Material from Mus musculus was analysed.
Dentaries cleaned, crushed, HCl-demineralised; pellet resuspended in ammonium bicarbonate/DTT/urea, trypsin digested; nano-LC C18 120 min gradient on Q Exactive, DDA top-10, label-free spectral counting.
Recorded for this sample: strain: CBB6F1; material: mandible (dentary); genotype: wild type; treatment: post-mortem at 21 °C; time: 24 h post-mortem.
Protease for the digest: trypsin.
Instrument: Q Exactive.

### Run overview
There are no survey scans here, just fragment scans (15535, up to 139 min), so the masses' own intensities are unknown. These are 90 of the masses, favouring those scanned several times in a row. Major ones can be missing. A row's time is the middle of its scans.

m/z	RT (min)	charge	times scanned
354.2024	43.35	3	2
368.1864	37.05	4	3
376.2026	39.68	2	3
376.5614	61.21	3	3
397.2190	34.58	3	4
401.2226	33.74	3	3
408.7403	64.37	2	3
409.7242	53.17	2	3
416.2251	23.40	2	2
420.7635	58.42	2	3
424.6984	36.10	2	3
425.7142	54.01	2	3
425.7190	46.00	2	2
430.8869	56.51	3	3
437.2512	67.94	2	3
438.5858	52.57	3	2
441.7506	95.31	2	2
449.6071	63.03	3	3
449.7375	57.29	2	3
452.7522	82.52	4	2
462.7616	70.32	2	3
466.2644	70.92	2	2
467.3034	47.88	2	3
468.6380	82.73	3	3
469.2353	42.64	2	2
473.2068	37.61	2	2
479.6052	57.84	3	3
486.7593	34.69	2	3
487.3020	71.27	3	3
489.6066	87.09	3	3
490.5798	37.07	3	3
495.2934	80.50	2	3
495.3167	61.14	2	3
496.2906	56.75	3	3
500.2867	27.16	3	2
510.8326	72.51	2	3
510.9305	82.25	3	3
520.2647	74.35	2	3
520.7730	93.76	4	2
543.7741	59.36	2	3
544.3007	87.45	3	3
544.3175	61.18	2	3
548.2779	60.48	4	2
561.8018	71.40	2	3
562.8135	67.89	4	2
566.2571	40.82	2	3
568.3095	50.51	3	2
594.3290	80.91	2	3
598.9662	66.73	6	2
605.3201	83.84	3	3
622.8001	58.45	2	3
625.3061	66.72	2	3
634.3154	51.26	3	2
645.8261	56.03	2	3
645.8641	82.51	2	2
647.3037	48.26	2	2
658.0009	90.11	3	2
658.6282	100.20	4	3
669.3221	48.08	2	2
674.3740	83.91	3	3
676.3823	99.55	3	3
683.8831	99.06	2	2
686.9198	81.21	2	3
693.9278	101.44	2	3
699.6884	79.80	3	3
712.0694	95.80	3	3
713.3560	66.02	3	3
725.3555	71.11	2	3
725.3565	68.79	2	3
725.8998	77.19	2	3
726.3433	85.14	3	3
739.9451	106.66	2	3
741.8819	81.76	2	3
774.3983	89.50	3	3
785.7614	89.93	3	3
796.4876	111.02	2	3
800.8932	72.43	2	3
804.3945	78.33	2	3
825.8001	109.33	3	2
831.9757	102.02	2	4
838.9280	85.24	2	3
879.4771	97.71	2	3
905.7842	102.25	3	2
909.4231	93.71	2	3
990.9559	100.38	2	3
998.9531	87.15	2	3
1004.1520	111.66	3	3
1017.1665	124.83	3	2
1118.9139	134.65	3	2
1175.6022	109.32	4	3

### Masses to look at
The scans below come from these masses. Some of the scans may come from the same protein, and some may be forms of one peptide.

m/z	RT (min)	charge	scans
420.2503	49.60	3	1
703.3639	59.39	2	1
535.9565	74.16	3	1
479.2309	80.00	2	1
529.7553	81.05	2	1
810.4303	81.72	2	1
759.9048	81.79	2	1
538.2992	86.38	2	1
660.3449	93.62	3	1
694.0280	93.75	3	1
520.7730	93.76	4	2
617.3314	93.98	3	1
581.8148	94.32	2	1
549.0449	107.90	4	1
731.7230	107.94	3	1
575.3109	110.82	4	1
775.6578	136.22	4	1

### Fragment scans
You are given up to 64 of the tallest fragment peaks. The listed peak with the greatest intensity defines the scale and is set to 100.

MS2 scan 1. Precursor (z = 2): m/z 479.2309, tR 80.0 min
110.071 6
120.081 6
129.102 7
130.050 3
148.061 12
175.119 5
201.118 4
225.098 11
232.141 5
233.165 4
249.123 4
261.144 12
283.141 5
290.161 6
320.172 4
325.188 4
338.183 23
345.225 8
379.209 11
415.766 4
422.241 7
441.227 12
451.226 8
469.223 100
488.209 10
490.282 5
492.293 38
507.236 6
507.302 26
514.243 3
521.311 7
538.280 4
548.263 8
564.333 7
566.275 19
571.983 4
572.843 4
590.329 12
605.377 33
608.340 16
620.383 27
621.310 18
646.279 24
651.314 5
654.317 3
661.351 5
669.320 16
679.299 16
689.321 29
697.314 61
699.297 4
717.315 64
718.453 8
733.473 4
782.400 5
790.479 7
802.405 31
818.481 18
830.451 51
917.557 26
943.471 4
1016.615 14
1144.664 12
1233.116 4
First choice: HSLMPMLE
Reliability: confident, 99%
Runners-up: n/a
Protein: Apolipoprotein A-I (Apoa1, Q00623)
Interpreted peaks: y1+ 148.061 | y2+ 261.144 | b2+ 225.098 | b3+ 338.183 | b4+ 469.223 | b5+ 566.275 | b6+ 697.314 | y1-H2O+ 130.050 | b3-H2O+ 320.172 | b5-H2O+ 548.263 | b6-H2O+ 679.299 | a4+ 441.227 | a5+ 538.280 | a6+ 669.320 | H immonium 110.071

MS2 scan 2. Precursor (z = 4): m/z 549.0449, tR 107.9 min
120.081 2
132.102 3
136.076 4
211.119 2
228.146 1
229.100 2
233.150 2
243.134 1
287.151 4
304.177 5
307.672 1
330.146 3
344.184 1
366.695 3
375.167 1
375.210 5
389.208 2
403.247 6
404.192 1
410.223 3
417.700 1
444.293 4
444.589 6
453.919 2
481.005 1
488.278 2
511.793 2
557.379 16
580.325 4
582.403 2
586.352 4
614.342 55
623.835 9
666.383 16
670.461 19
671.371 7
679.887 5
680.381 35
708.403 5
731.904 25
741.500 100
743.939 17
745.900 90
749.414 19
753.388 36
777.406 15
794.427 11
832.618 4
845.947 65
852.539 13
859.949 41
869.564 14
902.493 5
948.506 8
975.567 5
First choice: ARPALEDLRHSLMPMLETL
Reliability: confident, 99%
Runners-up: n/a
Protein: Apolipoprotein A-I (Apoa1, Q00623)
Interpreted peaks: y1+ 132.102 | y2+ 233.150 | b2+ 228.146 | b7+ 753.388 | b9++ 511.793 | b10++ 580.325 | b11++ 623.835 | b12++ 680.381 | b12+++ 453.919 | b13++ 745.900 | b14++ 794.427 | b15++ 859.949 | y3-H2O+ 344.184 | b2-NH3+ 211.119 | b12-H2O++ 671.371

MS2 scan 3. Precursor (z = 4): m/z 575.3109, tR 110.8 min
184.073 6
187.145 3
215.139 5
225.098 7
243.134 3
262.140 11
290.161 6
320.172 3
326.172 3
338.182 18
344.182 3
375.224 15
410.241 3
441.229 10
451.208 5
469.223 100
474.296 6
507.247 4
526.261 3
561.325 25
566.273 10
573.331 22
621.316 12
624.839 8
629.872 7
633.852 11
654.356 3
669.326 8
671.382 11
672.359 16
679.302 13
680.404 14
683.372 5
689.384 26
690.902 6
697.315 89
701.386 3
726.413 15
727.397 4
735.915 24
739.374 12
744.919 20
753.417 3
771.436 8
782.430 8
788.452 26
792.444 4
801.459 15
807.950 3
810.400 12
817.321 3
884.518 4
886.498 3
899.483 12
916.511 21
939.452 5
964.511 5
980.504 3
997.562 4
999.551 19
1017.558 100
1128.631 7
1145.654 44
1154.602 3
Relative to scan 1, this peptide measures about 1340.77 Da heavier. Recurring here: that scan's b2+, b3+, b4+, b5+ and b6+.
First choice: HSLMPMLETLKTQVQSVIDK
Reliability: confident, 99%
Runners-up: n/a
Protein: Apolipoprotein A-I (Apoa1, Q00623)
Interpreted peaks: y2+ 262.140 | y3+ 375.224 | y4+ 474.296 | y5+ 561.325 | y6+ 689.384 | y7+ 788.452 | y8+ 916.511 | y9+ 1017.558 | y10+ 1145.654 | y10++ 573.331 | y11++ 629.872 | y13++ 744.919 | y14++ 801.459 | y17+++ 654.356 | b2+ 225.098 | b3+ 338.182 | b4+ 469.223 | b5+ 566.273 | b6+ 697.315 | b7+ 810.400 | b8+ 939.452 | y6-NH3+ 672.359 | y8-NH3+ 899.483 | y9-H2O+ 999.551 | y10-NH3+ 1128.631 | y13-H2O++ 735.915 | b3-H2O+ 320.172 | b4-H2O+ 451.208 | b6-H2O+ 679.302 | a4+ 441.229 | a6+ 669.326 | int(TL-CO) 187.145 | int(TL) 215.139 | int(LE) 243.134 | int(LET-H2O) 326.172 | int(LET) 344.182

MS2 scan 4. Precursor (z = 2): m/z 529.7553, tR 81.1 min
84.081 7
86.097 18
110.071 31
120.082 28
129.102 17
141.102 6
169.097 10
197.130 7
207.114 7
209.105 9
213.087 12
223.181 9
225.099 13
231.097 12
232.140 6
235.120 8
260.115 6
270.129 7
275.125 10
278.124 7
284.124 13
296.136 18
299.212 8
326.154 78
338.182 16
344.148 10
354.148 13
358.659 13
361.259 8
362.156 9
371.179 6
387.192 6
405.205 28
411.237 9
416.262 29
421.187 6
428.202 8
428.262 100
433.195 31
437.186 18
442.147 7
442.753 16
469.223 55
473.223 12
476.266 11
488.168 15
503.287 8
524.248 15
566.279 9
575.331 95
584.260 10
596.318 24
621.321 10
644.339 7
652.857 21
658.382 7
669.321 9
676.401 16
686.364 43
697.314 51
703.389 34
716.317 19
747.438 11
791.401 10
Relative to scan 1, the neutral mass is about 101.05 Da heavier. The peaks in common include that scan's b2+, b3+, b4+, b5+ and b6+.
First choice: HSLMPMLET
Reliability: fairly confident, 95%
Runners-up: n/a
Protein: Apolipoprotein A-I (Apoa1, Q00623)
Interpreted peaks: b2+ 225.099 | b3+ 338.182 | b4+ 469.223 | b5+ 566.279 | b6+ 697.314 | y2-H2O+ 231.097 | a6+ 669.321 | L/I immonium 86.097 | H immonium 110.071

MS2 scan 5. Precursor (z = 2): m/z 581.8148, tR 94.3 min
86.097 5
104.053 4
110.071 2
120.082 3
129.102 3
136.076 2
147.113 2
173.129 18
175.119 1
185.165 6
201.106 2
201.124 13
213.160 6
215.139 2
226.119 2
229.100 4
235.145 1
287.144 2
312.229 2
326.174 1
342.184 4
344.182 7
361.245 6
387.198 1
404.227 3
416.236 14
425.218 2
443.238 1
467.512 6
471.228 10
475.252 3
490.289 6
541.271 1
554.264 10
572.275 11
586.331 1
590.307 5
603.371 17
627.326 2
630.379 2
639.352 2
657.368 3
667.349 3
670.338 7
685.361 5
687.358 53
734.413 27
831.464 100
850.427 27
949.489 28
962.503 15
First choice: SLMPMLETLK
Reliability: confident, 99%
Runners-up: n/a
Protein: Apolipoprotein A-I (Apoa1, Q00623)
Interpreted peaks: y1+ 147.113 | y3+ 361.245 | y4+ 490.289 | y5+ 603.371 | y6+ 734.413 | y7+ 831.464 | y7++ 416.236 | y8+ 962.503 | b2+ 201.124 | y1-H2O+ 129.102 | a2+ 173.129 | int(MP-CO) 201.106 | int(TL) 215.139 | int(MP) 229.100 | int(LET-H2O) 326.174 | int(LMP) 342.184 | int(LET) 344.182 | int(PMLE) 471.228 | int(PMLET) 572.275 | int(PMLETL) 685.361 | L/I immonium 86.097 | M immonium 104.053

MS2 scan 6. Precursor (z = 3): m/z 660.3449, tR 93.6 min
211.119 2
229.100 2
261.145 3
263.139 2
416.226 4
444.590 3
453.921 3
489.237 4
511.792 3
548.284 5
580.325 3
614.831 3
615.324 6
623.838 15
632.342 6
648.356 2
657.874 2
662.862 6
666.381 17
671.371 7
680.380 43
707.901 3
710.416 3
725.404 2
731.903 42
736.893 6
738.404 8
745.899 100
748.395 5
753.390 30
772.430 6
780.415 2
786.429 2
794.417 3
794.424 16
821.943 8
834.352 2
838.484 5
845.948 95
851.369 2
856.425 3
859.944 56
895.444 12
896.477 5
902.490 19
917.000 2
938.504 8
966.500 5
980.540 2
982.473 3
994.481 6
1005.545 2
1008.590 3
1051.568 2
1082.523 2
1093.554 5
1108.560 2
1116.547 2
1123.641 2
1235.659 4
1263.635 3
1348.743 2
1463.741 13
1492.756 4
Compared with scan 2, the neutral mass is about 214.14 Da lighter. Shared peaks include scan 2's b7+, b9++, b10++, b11++, b12++, b13++, b14++ and b15++.
First choice: ARPALEDLRHSLMPMLE
Reliability: confident, 99%
Runners-up: n/a
Protein: Apolipoprotein A-I (Apoa1, Q00623)
Interpreted peaks: y2+ 261.145 | y4+ 489.237 | b7+ 753.390 | b9++ 511.792 | b10++ 580.325 | b11++ 623.838 | b12++ 680.380 | b13++ 745.899 | b14++ 794.424 | b15++ 859.944 | b2-NH3+ 211.119 | b9-NH3+ 1005.545 | b11-H2O++ 614.831 | b11-NH3++ 615.324 | b12-H2O++ 671.371 | b13-H2O++ 736.893 | int(MP) 229.100

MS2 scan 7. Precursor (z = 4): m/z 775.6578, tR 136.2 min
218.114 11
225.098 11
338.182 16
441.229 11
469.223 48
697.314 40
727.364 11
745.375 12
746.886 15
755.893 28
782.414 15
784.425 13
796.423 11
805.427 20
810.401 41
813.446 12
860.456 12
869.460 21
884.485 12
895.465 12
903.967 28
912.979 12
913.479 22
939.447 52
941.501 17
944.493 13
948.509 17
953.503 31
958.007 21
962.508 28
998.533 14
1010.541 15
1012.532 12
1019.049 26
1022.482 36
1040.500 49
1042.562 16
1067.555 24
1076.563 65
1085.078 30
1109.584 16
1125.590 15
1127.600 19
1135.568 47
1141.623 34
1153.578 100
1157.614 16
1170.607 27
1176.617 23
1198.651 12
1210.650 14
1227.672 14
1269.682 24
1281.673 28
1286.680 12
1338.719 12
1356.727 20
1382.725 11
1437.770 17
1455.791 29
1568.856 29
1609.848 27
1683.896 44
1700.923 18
Compared with scan 3, this peptide measures about 801.39 Da heavier. Shared peaks include that scan's b2+, b3+, b4+, b6+, b7+ and b8+. Moved by the same mass: that scan's y3+ to 1176.617 (y11+ here).
First choice: HSLMPMLETLKTQVQSVIDKASETLTAQ
Reliability: confident, 99%
Runners-up: n/a
Protein: Apolipoprotein A-I (Apoa1, Q00623)
Interpreted peaks: y2+ 218.114 | y9+ 948.509 | y11+ 1176.617 | b2+ 225.098 | b3+ 338.182 | b4+ 469.223 | b6+ 697.314 | b7+ 810.401 | b8+ 939.447 | b9+ 1040.500 | b10+ 1153.578 | b11+ 1281.673 | b12+ 1382.725 | b13++ 755.893 | b14+ 1609.848 | b14++ 805.427 | b15++ 869.460 | b16++ 912.979 | b17++ 962.508 | b18++ 1019.049 | b19++ 1076.563 | b21+++ 784.425 | b9-H2O+ 1022.482 | b10-H2O+ 1135.568 | b13-H2O++ 746.886 | b14-H2O++ 796.423 | b15-H2O++ 860.456 | b16-H2O++ 903.967 | b17-H2O++ 953.503 | b18-NH3++ 1010.541 | b19-H2O++ 1067.555 | b22-H2O++ 1210.650 | a4+ 441.229 | a10+ 1125.590 | b16++ isotope 913.479

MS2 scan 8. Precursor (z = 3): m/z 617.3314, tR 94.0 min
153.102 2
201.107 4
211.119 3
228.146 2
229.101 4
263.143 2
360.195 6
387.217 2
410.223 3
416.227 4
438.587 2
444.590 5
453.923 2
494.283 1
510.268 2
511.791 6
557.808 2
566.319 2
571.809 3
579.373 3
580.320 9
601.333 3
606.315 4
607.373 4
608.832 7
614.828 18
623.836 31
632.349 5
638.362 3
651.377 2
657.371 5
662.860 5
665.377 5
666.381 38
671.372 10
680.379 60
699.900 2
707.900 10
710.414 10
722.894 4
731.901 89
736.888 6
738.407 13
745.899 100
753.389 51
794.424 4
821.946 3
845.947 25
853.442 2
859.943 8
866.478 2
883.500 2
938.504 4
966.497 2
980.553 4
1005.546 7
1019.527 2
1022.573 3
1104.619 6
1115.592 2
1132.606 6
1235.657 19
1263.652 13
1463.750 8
Relative to scan 6, this peptide measures about 129.04 Da lighter. The peaks in common include scan 6's b7+, b9++, b10++, b11++, b12++, b13++, b14++ and b15++. Moved by the same mass: that scan's y4+ to 360.195 (y3+ here).
First choice: ARPALEDLRHSLMPML
Reliability: confident, 99%
Runners-up: n/a
Protein: Apolipoprotein A-I (Apoa1, Q00623)
Interpreted peaks: y2+ 263.143 | y3+ 360.195 | b2+ 228.146 | b6+ 638.362 | b7+ 753.389 | b8+ 866.478 | b9+ 1022.573 | b9++ 511.791 | b10++ 580.320 | b11++ 623.836 | b12++ 680.379 | b13++ 745.899 | b14++ 794.424 | b15++ 859.943 | y8-H2O+ 966.497 | b2-NH3+ 211.119 | b9-NH3+ 1005.546 | b10-NH3++ 571.809 | b11-H2O++ 614.828 | b12-H2O++ 671.372 | b13-H2O++ 736.888 | int(MP-CO) 201.107 | int(MP) 229.101 | int(LRHS) 494.283

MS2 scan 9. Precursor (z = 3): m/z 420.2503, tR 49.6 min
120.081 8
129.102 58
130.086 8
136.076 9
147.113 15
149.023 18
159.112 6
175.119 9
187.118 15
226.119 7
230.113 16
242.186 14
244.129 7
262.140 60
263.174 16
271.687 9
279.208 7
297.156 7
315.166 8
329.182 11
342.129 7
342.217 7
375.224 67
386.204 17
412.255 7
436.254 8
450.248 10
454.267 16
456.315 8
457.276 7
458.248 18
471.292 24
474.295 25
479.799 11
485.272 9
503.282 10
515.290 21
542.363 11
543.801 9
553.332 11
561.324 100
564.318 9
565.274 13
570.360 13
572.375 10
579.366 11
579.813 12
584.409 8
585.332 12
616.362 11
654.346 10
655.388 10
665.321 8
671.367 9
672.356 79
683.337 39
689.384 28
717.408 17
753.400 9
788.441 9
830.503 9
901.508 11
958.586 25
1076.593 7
Relative to scan 3, this peptide measures about 1039.49 Da lighter. Recurring here: that scan's y2+, y3+, y4+, y5+ and y6+.
First choice: LKTQVQSVIDK
Reliability: confident, 99%
Runners-up: n/a
Protein: Apolipoprotein A-I (Apoa1, Q00623)
Interpreted peaks: y1+ 147.113 | y2+ 262.140 | y3+ 375.224 | y4+ 474.295 | y5+ 561.324 | y6+ 689.384 | b2+ 242.186 | b4+ 471.292 | b5+ 570.360 | y1-H2O+ 129.102 | y1-NH3+ 130.086 | y2-H2O+ 244.129 | y6-H2O+ 671.367 | y6-NH3+ 672.356 | y8-NH3++ 450.248 | y10-H2O++ 564.318 | b4-NH3+ 454.267 | b5-NH3+ 553.332 | a5+ 542.363 | int(TQ) 230.113 | int(VQS-H2O) 297.156 | int(VQS) 315.166 | int(TQV) 329.182 | int(KTQV) 457.276

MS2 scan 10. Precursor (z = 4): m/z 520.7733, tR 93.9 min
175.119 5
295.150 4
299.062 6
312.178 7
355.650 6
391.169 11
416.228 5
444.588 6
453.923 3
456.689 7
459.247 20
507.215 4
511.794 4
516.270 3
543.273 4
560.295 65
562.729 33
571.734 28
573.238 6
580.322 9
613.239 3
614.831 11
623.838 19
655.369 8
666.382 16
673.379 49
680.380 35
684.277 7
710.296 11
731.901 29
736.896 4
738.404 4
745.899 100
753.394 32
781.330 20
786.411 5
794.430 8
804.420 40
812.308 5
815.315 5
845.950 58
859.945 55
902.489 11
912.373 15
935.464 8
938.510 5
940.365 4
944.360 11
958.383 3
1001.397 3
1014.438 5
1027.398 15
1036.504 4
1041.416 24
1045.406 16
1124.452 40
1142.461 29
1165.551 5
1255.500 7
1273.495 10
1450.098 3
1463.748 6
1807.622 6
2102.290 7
Compared with scan 6, the neutral mass is about 101.05 Da heavier. The peaks in common include scan 6's b7+, b9++, b10++, b11++, b12++, b13++, b14++ and b15++.
First choice: ARPALEDLRHSLMPMLET
Reliability: leaning, 75%
Runners-up: n/a
Protein: Apolipoprotein A-I (Apoa1, Q00623), if the peptide is right
Interpreted peaks: b7+ 753.394 | b9++ 511.794 | b10++ 580.322 | b11++ 623.838 | b11+++ 416.228 | b12++ 680.380 | b12+++ 453.923 | b13++ 745.899 | b14++ 794.430 | b15++ 859.945 | b11-H2O++ 614.831 | b13-H2O++ 736.896 | precursor-H2O++++ 516.270

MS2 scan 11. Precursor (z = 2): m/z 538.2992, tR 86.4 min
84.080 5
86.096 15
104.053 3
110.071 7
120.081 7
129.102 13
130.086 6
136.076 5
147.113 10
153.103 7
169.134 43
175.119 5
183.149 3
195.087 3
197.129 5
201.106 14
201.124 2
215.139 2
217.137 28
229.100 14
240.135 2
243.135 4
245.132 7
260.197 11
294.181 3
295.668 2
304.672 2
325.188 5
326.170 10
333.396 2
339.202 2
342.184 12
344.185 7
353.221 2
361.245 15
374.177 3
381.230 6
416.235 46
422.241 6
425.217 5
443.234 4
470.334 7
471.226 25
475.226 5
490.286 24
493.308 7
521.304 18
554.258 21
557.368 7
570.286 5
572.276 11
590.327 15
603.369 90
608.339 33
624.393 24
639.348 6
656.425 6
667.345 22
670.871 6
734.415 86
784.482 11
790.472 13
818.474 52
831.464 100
Compared with scan 5, this peptide measures about 87.03 Da lighter. Recurring here: that scan's y1+, y3+, y4+, y5+, y6+, y7+ and y7++.
First choice: LMPMLETLK
Reliability: confident, 99%
Runners-up: n/a
Protein: Apolipoprotein A-I (Apoa1, Q00623)
Interpreted peaks: y1+ 147.113 | y2+ 260.197 | y3+ 361.245 | y4+ 490.286 | y5+ 603.369 | y6+ 734.415 | y7+ 831.464 | y7++ 416.235 | b2+ 245.132 | b3+ 342.184 | y1-H2O+ 129.102 | y1-NH3+ 130.086 | a2+ 217.137 | int(TL-H2O) 197.129 | int(MP-CO) 201.106 | int(TL) 215.139 | int(MP) 229.100 | int(LE) 243.135 | int(LET-H2O) 326.170 | int(LET) 344.185 | int(MLE) 374.177 | int(PMLE) 471.226 | int(PMLET) 572.276 | K-NH3 immonium 84.080 | L/I immonium 86.096 | M immonium 104.053

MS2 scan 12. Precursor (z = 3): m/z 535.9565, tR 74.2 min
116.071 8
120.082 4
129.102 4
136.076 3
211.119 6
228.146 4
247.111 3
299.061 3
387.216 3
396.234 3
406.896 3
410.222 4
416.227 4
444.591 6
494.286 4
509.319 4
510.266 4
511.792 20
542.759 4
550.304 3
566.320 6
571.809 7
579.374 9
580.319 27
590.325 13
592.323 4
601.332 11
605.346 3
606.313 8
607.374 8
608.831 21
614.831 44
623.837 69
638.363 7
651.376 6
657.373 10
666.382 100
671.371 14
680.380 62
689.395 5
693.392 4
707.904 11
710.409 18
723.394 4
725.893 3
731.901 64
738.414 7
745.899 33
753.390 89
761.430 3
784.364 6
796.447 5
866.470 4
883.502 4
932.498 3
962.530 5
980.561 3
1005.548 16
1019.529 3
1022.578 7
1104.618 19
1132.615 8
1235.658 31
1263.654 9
Against scan 8, the neutral mass is about 244.12 Da lighter. The peaks in common include that scan's b7+, b8+, b9+, b9++, b10++, b11++, b12++ and b13++. Moved by the same mass: scan 8's y3+ to 116.071 (y1+ here).
First choice: ARPALEDLRHSLMP
Reliability: confident, 99%
Runners-up: n/a
Protein: Apolipoprotein A-I (Apoa1, Q00623)
Interpreted peaks: y1+ 116.071 | y2+ 247.111 | b2+ 228.146 | b4+ 396.234 | b5+ 509.319 | b6+ 638.363 | b7+ 753.390 | b8+ 866.470 | b9+ 1022.578 | b9++ 511.792 | b10++ 580.319 | b11++ 623.837 | b12++ 680.380 | b13++ 745.899 | y11-H2O+ 1263.654 | b2-NH3+ 211.119 | b9-NH3+ 1005.548 | b10-NH3++ 571.809 | b11-H2O++ 614.831 | b12-H2O++ 671.371 | int(LRHS) 494.286

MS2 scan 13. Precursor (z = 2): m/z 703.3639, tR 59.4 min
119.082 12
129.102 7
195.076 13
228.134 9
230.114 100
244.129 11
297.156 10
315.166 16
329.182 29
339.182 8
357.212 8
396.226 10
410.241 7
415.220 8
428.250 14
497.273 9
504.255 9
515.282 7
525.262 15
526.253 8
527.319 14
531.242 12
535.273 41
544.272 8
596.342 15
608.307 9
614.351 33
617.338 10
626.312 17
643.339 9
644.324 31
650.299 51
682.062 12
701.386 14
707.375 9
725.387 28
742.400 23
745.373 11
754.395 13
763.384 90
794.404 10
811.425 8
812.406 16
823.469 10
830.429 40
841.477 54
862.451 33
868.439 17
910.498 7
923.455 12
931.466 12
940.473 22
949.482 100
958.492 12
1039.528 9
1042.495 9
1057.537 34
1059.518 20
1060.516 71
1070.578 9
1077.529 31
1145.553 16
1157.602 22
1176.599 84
First choice: TQVQSVIDKASET
Reliability: confident, 99%
Runners-up: n/a
Protein: Apolipoprotein A-I (Apoa1, Q00623)
Interpreted peaks: y5+ 535.273 | y6+ 650.299 | y7+ 763.384 | y8+ 862.451 | y9+ 949.482 | y10+ 1077.529 | y11+ 1176.599 | b2+ 230.114 | b3+ 329.182 | b5+ 544.272 | b6+ 643.339 | b10+ 1070.578 | b11+ 1157.602 | y7-H2O+ 745.373 | y9-H2O+ 931.466 | y10-NH3+ 1060.516 | y12-NH3++ 644.324 | b6-NH3+ 626.312 | int(QV) 228.134 | int(DK) 244.129 | int(VQS-H2O) 297.156 | int(VQS) 315.166 | int(IDK) 357.212 | int(SVID) 415.220 | int(QSVI) 428.250

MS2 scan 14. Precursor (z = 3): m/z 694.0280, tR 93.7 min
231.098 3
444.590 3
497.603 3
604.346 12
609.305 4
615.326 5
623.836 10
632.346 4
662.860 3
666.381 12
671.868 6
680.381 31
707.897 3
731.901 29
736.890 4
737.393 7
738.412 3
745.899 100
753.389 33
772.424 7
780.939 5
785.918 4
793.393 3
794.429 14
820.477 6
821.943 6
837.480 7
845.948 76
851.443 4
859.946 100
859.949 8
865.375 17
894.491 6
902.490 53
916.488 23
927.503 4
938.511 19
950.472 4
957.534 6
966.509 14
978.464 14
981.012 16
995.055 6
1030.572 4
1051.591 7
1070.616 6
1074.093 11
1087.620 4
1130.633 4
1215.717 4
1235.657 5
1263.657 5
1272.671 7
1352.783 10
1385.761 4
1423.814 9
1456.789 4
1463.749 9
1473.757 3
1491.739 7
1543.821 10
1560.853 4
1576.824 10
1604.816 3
Relative to scan 6, the neutral mass is about 101.05 Da heavier. Recurring here: scan 6's b7+, b11++, b12++, b13++, b14++ and b15++.
First choice: ARPALEDLRHSLMPMLET
Reliability: fairly confident, 90%
Runners-up: n/a
Protein: Apolipoprotein A-I (Apoa1, Q00623)
Interpreted peaks: b7+ 753.389 | b11++ 623.836 | b12++ 680.381 | b13++ 745.899 | b14++ 794.429 | b15++ 859.946 | b16++ 916.488 | b17++ 981.012 | y2-H2O+ 231.098 | b11-NH3++ 615.326 | b12-NH3++ 671.868 | b13-NH3+ 1473.757 | b13-H2O++ 736.890 | b13-NH3++ 737.393 | b14-NH3++ 785.918

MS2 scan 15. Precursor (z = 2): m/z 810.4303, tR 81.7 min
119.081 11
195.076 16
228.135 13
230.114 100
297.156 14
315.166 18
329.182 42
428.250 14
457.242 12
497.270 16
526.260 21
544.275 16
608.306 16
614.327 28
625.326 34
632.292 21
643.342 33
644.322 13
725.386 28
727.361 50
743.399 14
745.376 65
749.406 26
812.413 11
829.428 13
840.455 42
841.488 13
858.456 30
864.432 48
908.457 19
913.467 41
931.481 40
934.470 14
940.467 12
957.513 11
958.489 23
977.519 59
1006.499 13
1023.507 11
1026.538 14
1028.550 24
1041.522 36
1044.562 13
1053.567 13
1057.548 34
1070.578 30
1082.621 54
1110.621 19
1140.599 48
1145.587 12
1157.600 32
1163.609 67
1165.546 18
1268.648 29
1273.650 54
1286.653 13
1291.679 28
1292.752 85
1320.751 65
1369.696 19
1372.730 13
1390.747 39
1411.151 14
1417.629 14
Compared with scan 13, the neutral mass is about 214.13 Da heavier. Recurring here: scan 13's b2+, b3+, b5+, b6+, b10+ and b11+. Moved by the same mass: that scan's y5+ to 749.406 (y7+ here), y6+ to 864.432 (y8+ here), y7+ to 977.519 (y9+ here), y9+ to 1163.609 (y11+ here), y10+ to 1291.679 (y12+ here).
First choice: TQVQSVIDKASETLT
Reliability: confident, 99%
Runners-up: n/a
Protein: Apolipoprotein A-I (Apoa1, Q00623)
Interpreted peaks: y7+ 749.406 | y8+ 864.432 | y9+ 977.519 | y11+ 1163.609 | y12+ 1291.679 | y13+ 1390.747 | b2+ 230.114 | b3+ 329.182 | b4+ 457.242 | b5+ 544.275 | b6+ 643.342 | b10+ 1070.578 | b11+ 1157.600 | b12+ 1286.653 | y11-H2O+ 1145.587 | y12-H2O+ 1273.650 | y13-H2O+ 1372.730 | b5-H2O+ 526.260 | b6-H2O+ 625.326 | b10-NH3+ 1053.567 | b11-NH3+ 1140.599 | b12-H2O+ 1268.648 | b13-H2O+ 1369.696 | int(QV) 228.135 | int(VQS-H2O) 297.156 | int(VQS) 315.166 | int(QSVI) 428.250

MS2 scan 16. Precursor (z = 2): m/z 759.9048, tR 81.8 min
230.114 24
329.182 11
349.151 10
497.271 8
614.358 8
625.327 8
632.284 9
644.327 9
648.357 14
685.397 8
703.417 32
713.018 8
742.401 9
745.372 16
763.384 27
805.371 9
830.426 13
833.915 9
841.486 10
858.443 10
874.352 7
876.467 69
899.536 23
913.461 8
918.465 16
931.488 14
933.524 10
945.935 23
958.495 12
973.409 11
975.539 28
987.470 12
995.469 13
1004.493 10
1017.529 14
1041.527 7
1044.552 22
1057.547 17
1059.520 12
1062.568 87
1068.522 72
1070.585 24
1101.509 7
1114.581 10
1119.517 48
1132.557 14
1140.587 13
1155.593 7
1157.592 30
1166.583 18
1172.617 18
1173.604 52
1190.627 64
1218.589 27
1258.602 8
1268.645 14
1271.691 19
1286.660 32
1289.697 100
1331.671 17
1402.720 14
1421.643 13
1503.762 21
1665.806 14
Compared with scan 15, this peptide measures about 101.05 Da lighter. Recurring here: that scan's b2+, b3+, b10+ and b12+. Moved by the same mass: scan 15's y7+ to 648.357 (y6+ here), y8+ to 763.384 (y7+ here), y9+ to 876.467 (y8+ here), y11+ to 1062.568 (y10+ here), y12+ to 1190.627 (y11+ here).
First choice: TQVQSVIDKASETL
Reliability: confident, 99%
Runners-up: n/a
Protein: Apolipoprotein A-I (Apoa1, Q00623)
Interpreted peaks: y6+ 648.357 | y7+ 763.384 | y8+ 876.467 | y9+ 975.539 | y10+ 1062.568 | y11+ 1190.627 | y12+ 1289.697 | b2+ 230.114 | b3+ 329.182 | b10+ 1070.585 | b12+ 1286.660 | y7-H2O+ 745.372 | y10-H2O+ 1044.552 | y11-H2O+ 1172.617 | y11-NH3+ 1173.604 | y12-H2O+ 1271.691 | b6-H2O+ 625.327 | b11-NH3+ 1140.587 | b12-H2O+ 1268.645

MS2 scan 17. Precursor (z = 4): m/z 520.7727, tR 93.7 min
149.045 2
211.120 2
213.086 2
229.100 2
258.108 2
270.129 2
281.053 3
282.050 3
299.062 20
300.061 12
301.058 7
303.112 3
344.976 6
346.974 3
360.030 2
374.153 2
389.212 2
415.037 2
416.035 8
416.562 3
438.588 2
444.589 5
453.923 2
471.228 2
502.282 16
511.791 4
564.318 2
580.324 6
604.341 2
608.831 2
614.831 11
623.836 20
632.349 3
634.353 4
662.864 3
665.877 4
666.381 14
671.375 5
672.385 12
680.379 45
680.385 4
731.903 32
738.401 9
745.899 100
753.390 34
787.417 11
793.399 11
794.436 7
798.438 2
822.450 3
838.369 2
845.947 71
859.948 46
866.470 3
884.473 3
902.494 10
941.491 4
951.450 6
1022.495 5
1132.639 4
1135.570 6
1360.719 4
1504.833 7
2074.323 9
The same neutral mass as scan 14, at another charge and at about the same time. Shared peaks include that scan's b7+, b11++, b12++, b13++, b14++ and b15++.
First choice: ARPALEDLRHSLMPMLET
Reliability: confident, 99%
Runners-up: n/a
Protein: Apolipoprotein A-I (Apoa1, Q00623)
Interpreted peaks: b7+ 753.390 | b8+ 866.470 | b9++ 511.791 | b10++ 580.324 | b11++ 623.836 | b12++ 680.379 | b12+++ 453.923 | b13++ 745.899 | b14++ 794.436 | b15++ 859.948 | b2-NH3+ 211.120 | b11-H2O++ 614.831 | b12-H2O++ 671.375 | int(MP) 229.100 | int(PMLE) 471.228

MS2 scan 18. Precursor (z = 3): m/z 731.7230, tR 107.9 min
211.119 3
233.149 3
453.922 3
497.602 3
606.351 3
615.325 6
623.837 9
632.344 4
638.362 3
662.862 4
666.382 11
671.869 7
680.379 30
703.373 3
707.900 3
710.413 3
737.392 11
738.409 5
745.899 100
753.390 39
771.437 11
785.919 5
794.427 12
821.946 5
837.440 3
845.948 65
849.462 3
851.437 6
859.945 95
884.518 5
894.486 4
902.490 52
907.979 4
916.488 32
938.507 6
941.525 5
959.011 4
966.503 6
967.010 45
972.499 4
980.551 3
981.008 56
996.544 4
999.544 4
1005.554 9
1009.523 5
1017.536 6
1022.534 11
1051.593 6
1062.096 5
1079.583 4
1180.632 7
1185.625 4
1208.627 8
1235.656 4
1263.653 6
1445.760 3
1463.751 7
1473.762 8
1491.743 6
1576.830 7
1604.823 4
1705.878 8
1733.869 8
The same neutral mass as scan 2, in a different charge state and at about the same time. The peaks in common include scan 2's b7+, b11++, b12++, b13++, b14++, b15++ and y2+.
First choice: ARPALEDLRHSLMPMLETL
Reliability: confident, 99%
Runners-up: n/a
Protein: Apolipoprotein A-I (Apoa1, Q00623)
Interpreted peaks: y2+ 233.149 | y6+ 703.373 | b6+ 638.362 | b7+ 753.390 | b11++ 623.837 | b12++ 680.379 | b13++ 745.899 | b14++ 794.427 | b15++ 859.945 | b16++ 916.488 | b17++ 981.008 | b2-NH3+ 211.119 | b9-NH3+ 1005.554 | b11-NH3++ 615.325 | b12-NH3++ 671.869 | b13-NH3+ 1473.762 | b13-NH3++ 737.392 | b14-NH3++ 785.919 | b15-NH3++ 851.437 | b16-NH3++ 907.979 | b17-NH3++ 972.499 | b18-H2O++ 1022.534

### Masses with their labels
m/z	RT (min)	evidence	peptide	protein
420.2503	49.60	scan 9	LKTQVQSVIDK	Apoa1
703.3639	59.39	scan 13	TQVQSVIDKASET	Apoa1
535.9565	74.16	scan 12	ARPALEDLRHSLMP	Apoa1
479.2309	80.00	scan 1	HSLMPMLE	Apoa1
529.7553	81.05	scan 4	HSLMPMLET	Apoa1
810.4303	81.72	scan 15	TQVQSVIDKASETLT	Apoa1
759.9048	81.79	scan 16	TQVQSVIDKASETL	Apoa1
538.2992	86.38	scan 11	LMPMLETLK	Apoa1
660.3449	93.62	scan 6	ARPALEDLRHSLMPMLE	Apoa1
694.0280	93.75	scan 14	ARPALEDLRHSLMPMLET	Apoa1
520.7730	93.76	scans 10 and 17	ARPALEDLRHSLMPMLET	Apoa1
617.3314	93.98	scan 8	ARPALEDLRHSLMPML	Apoa1
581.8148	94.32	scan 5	SLMPMLETLK	Apoa1
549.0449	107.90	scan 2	ARPALEDLRHSLMPMLETL	Apoa1
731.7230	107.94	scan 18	ARPALEDLRHSLMPMLETL	Apoa1
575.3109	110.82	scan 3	HSLMPMLETLKTQVQSVIDK	Apoa1
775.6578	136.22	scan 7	HSLMPMLETLKTQVQSVIDKASETLTAQ	Apoa1

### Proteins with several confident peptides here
- Scans 1, 2, 3, 4, 5, 6, 7, 8, 9, 11, 12, 13, 14, 15, 16, 17 and 18: 15 peptides of Apolipoprotein A-I (Apoa1, Q00623). These scans cover residues 228-264 of its 264 residues. Scan 10 may belong here too.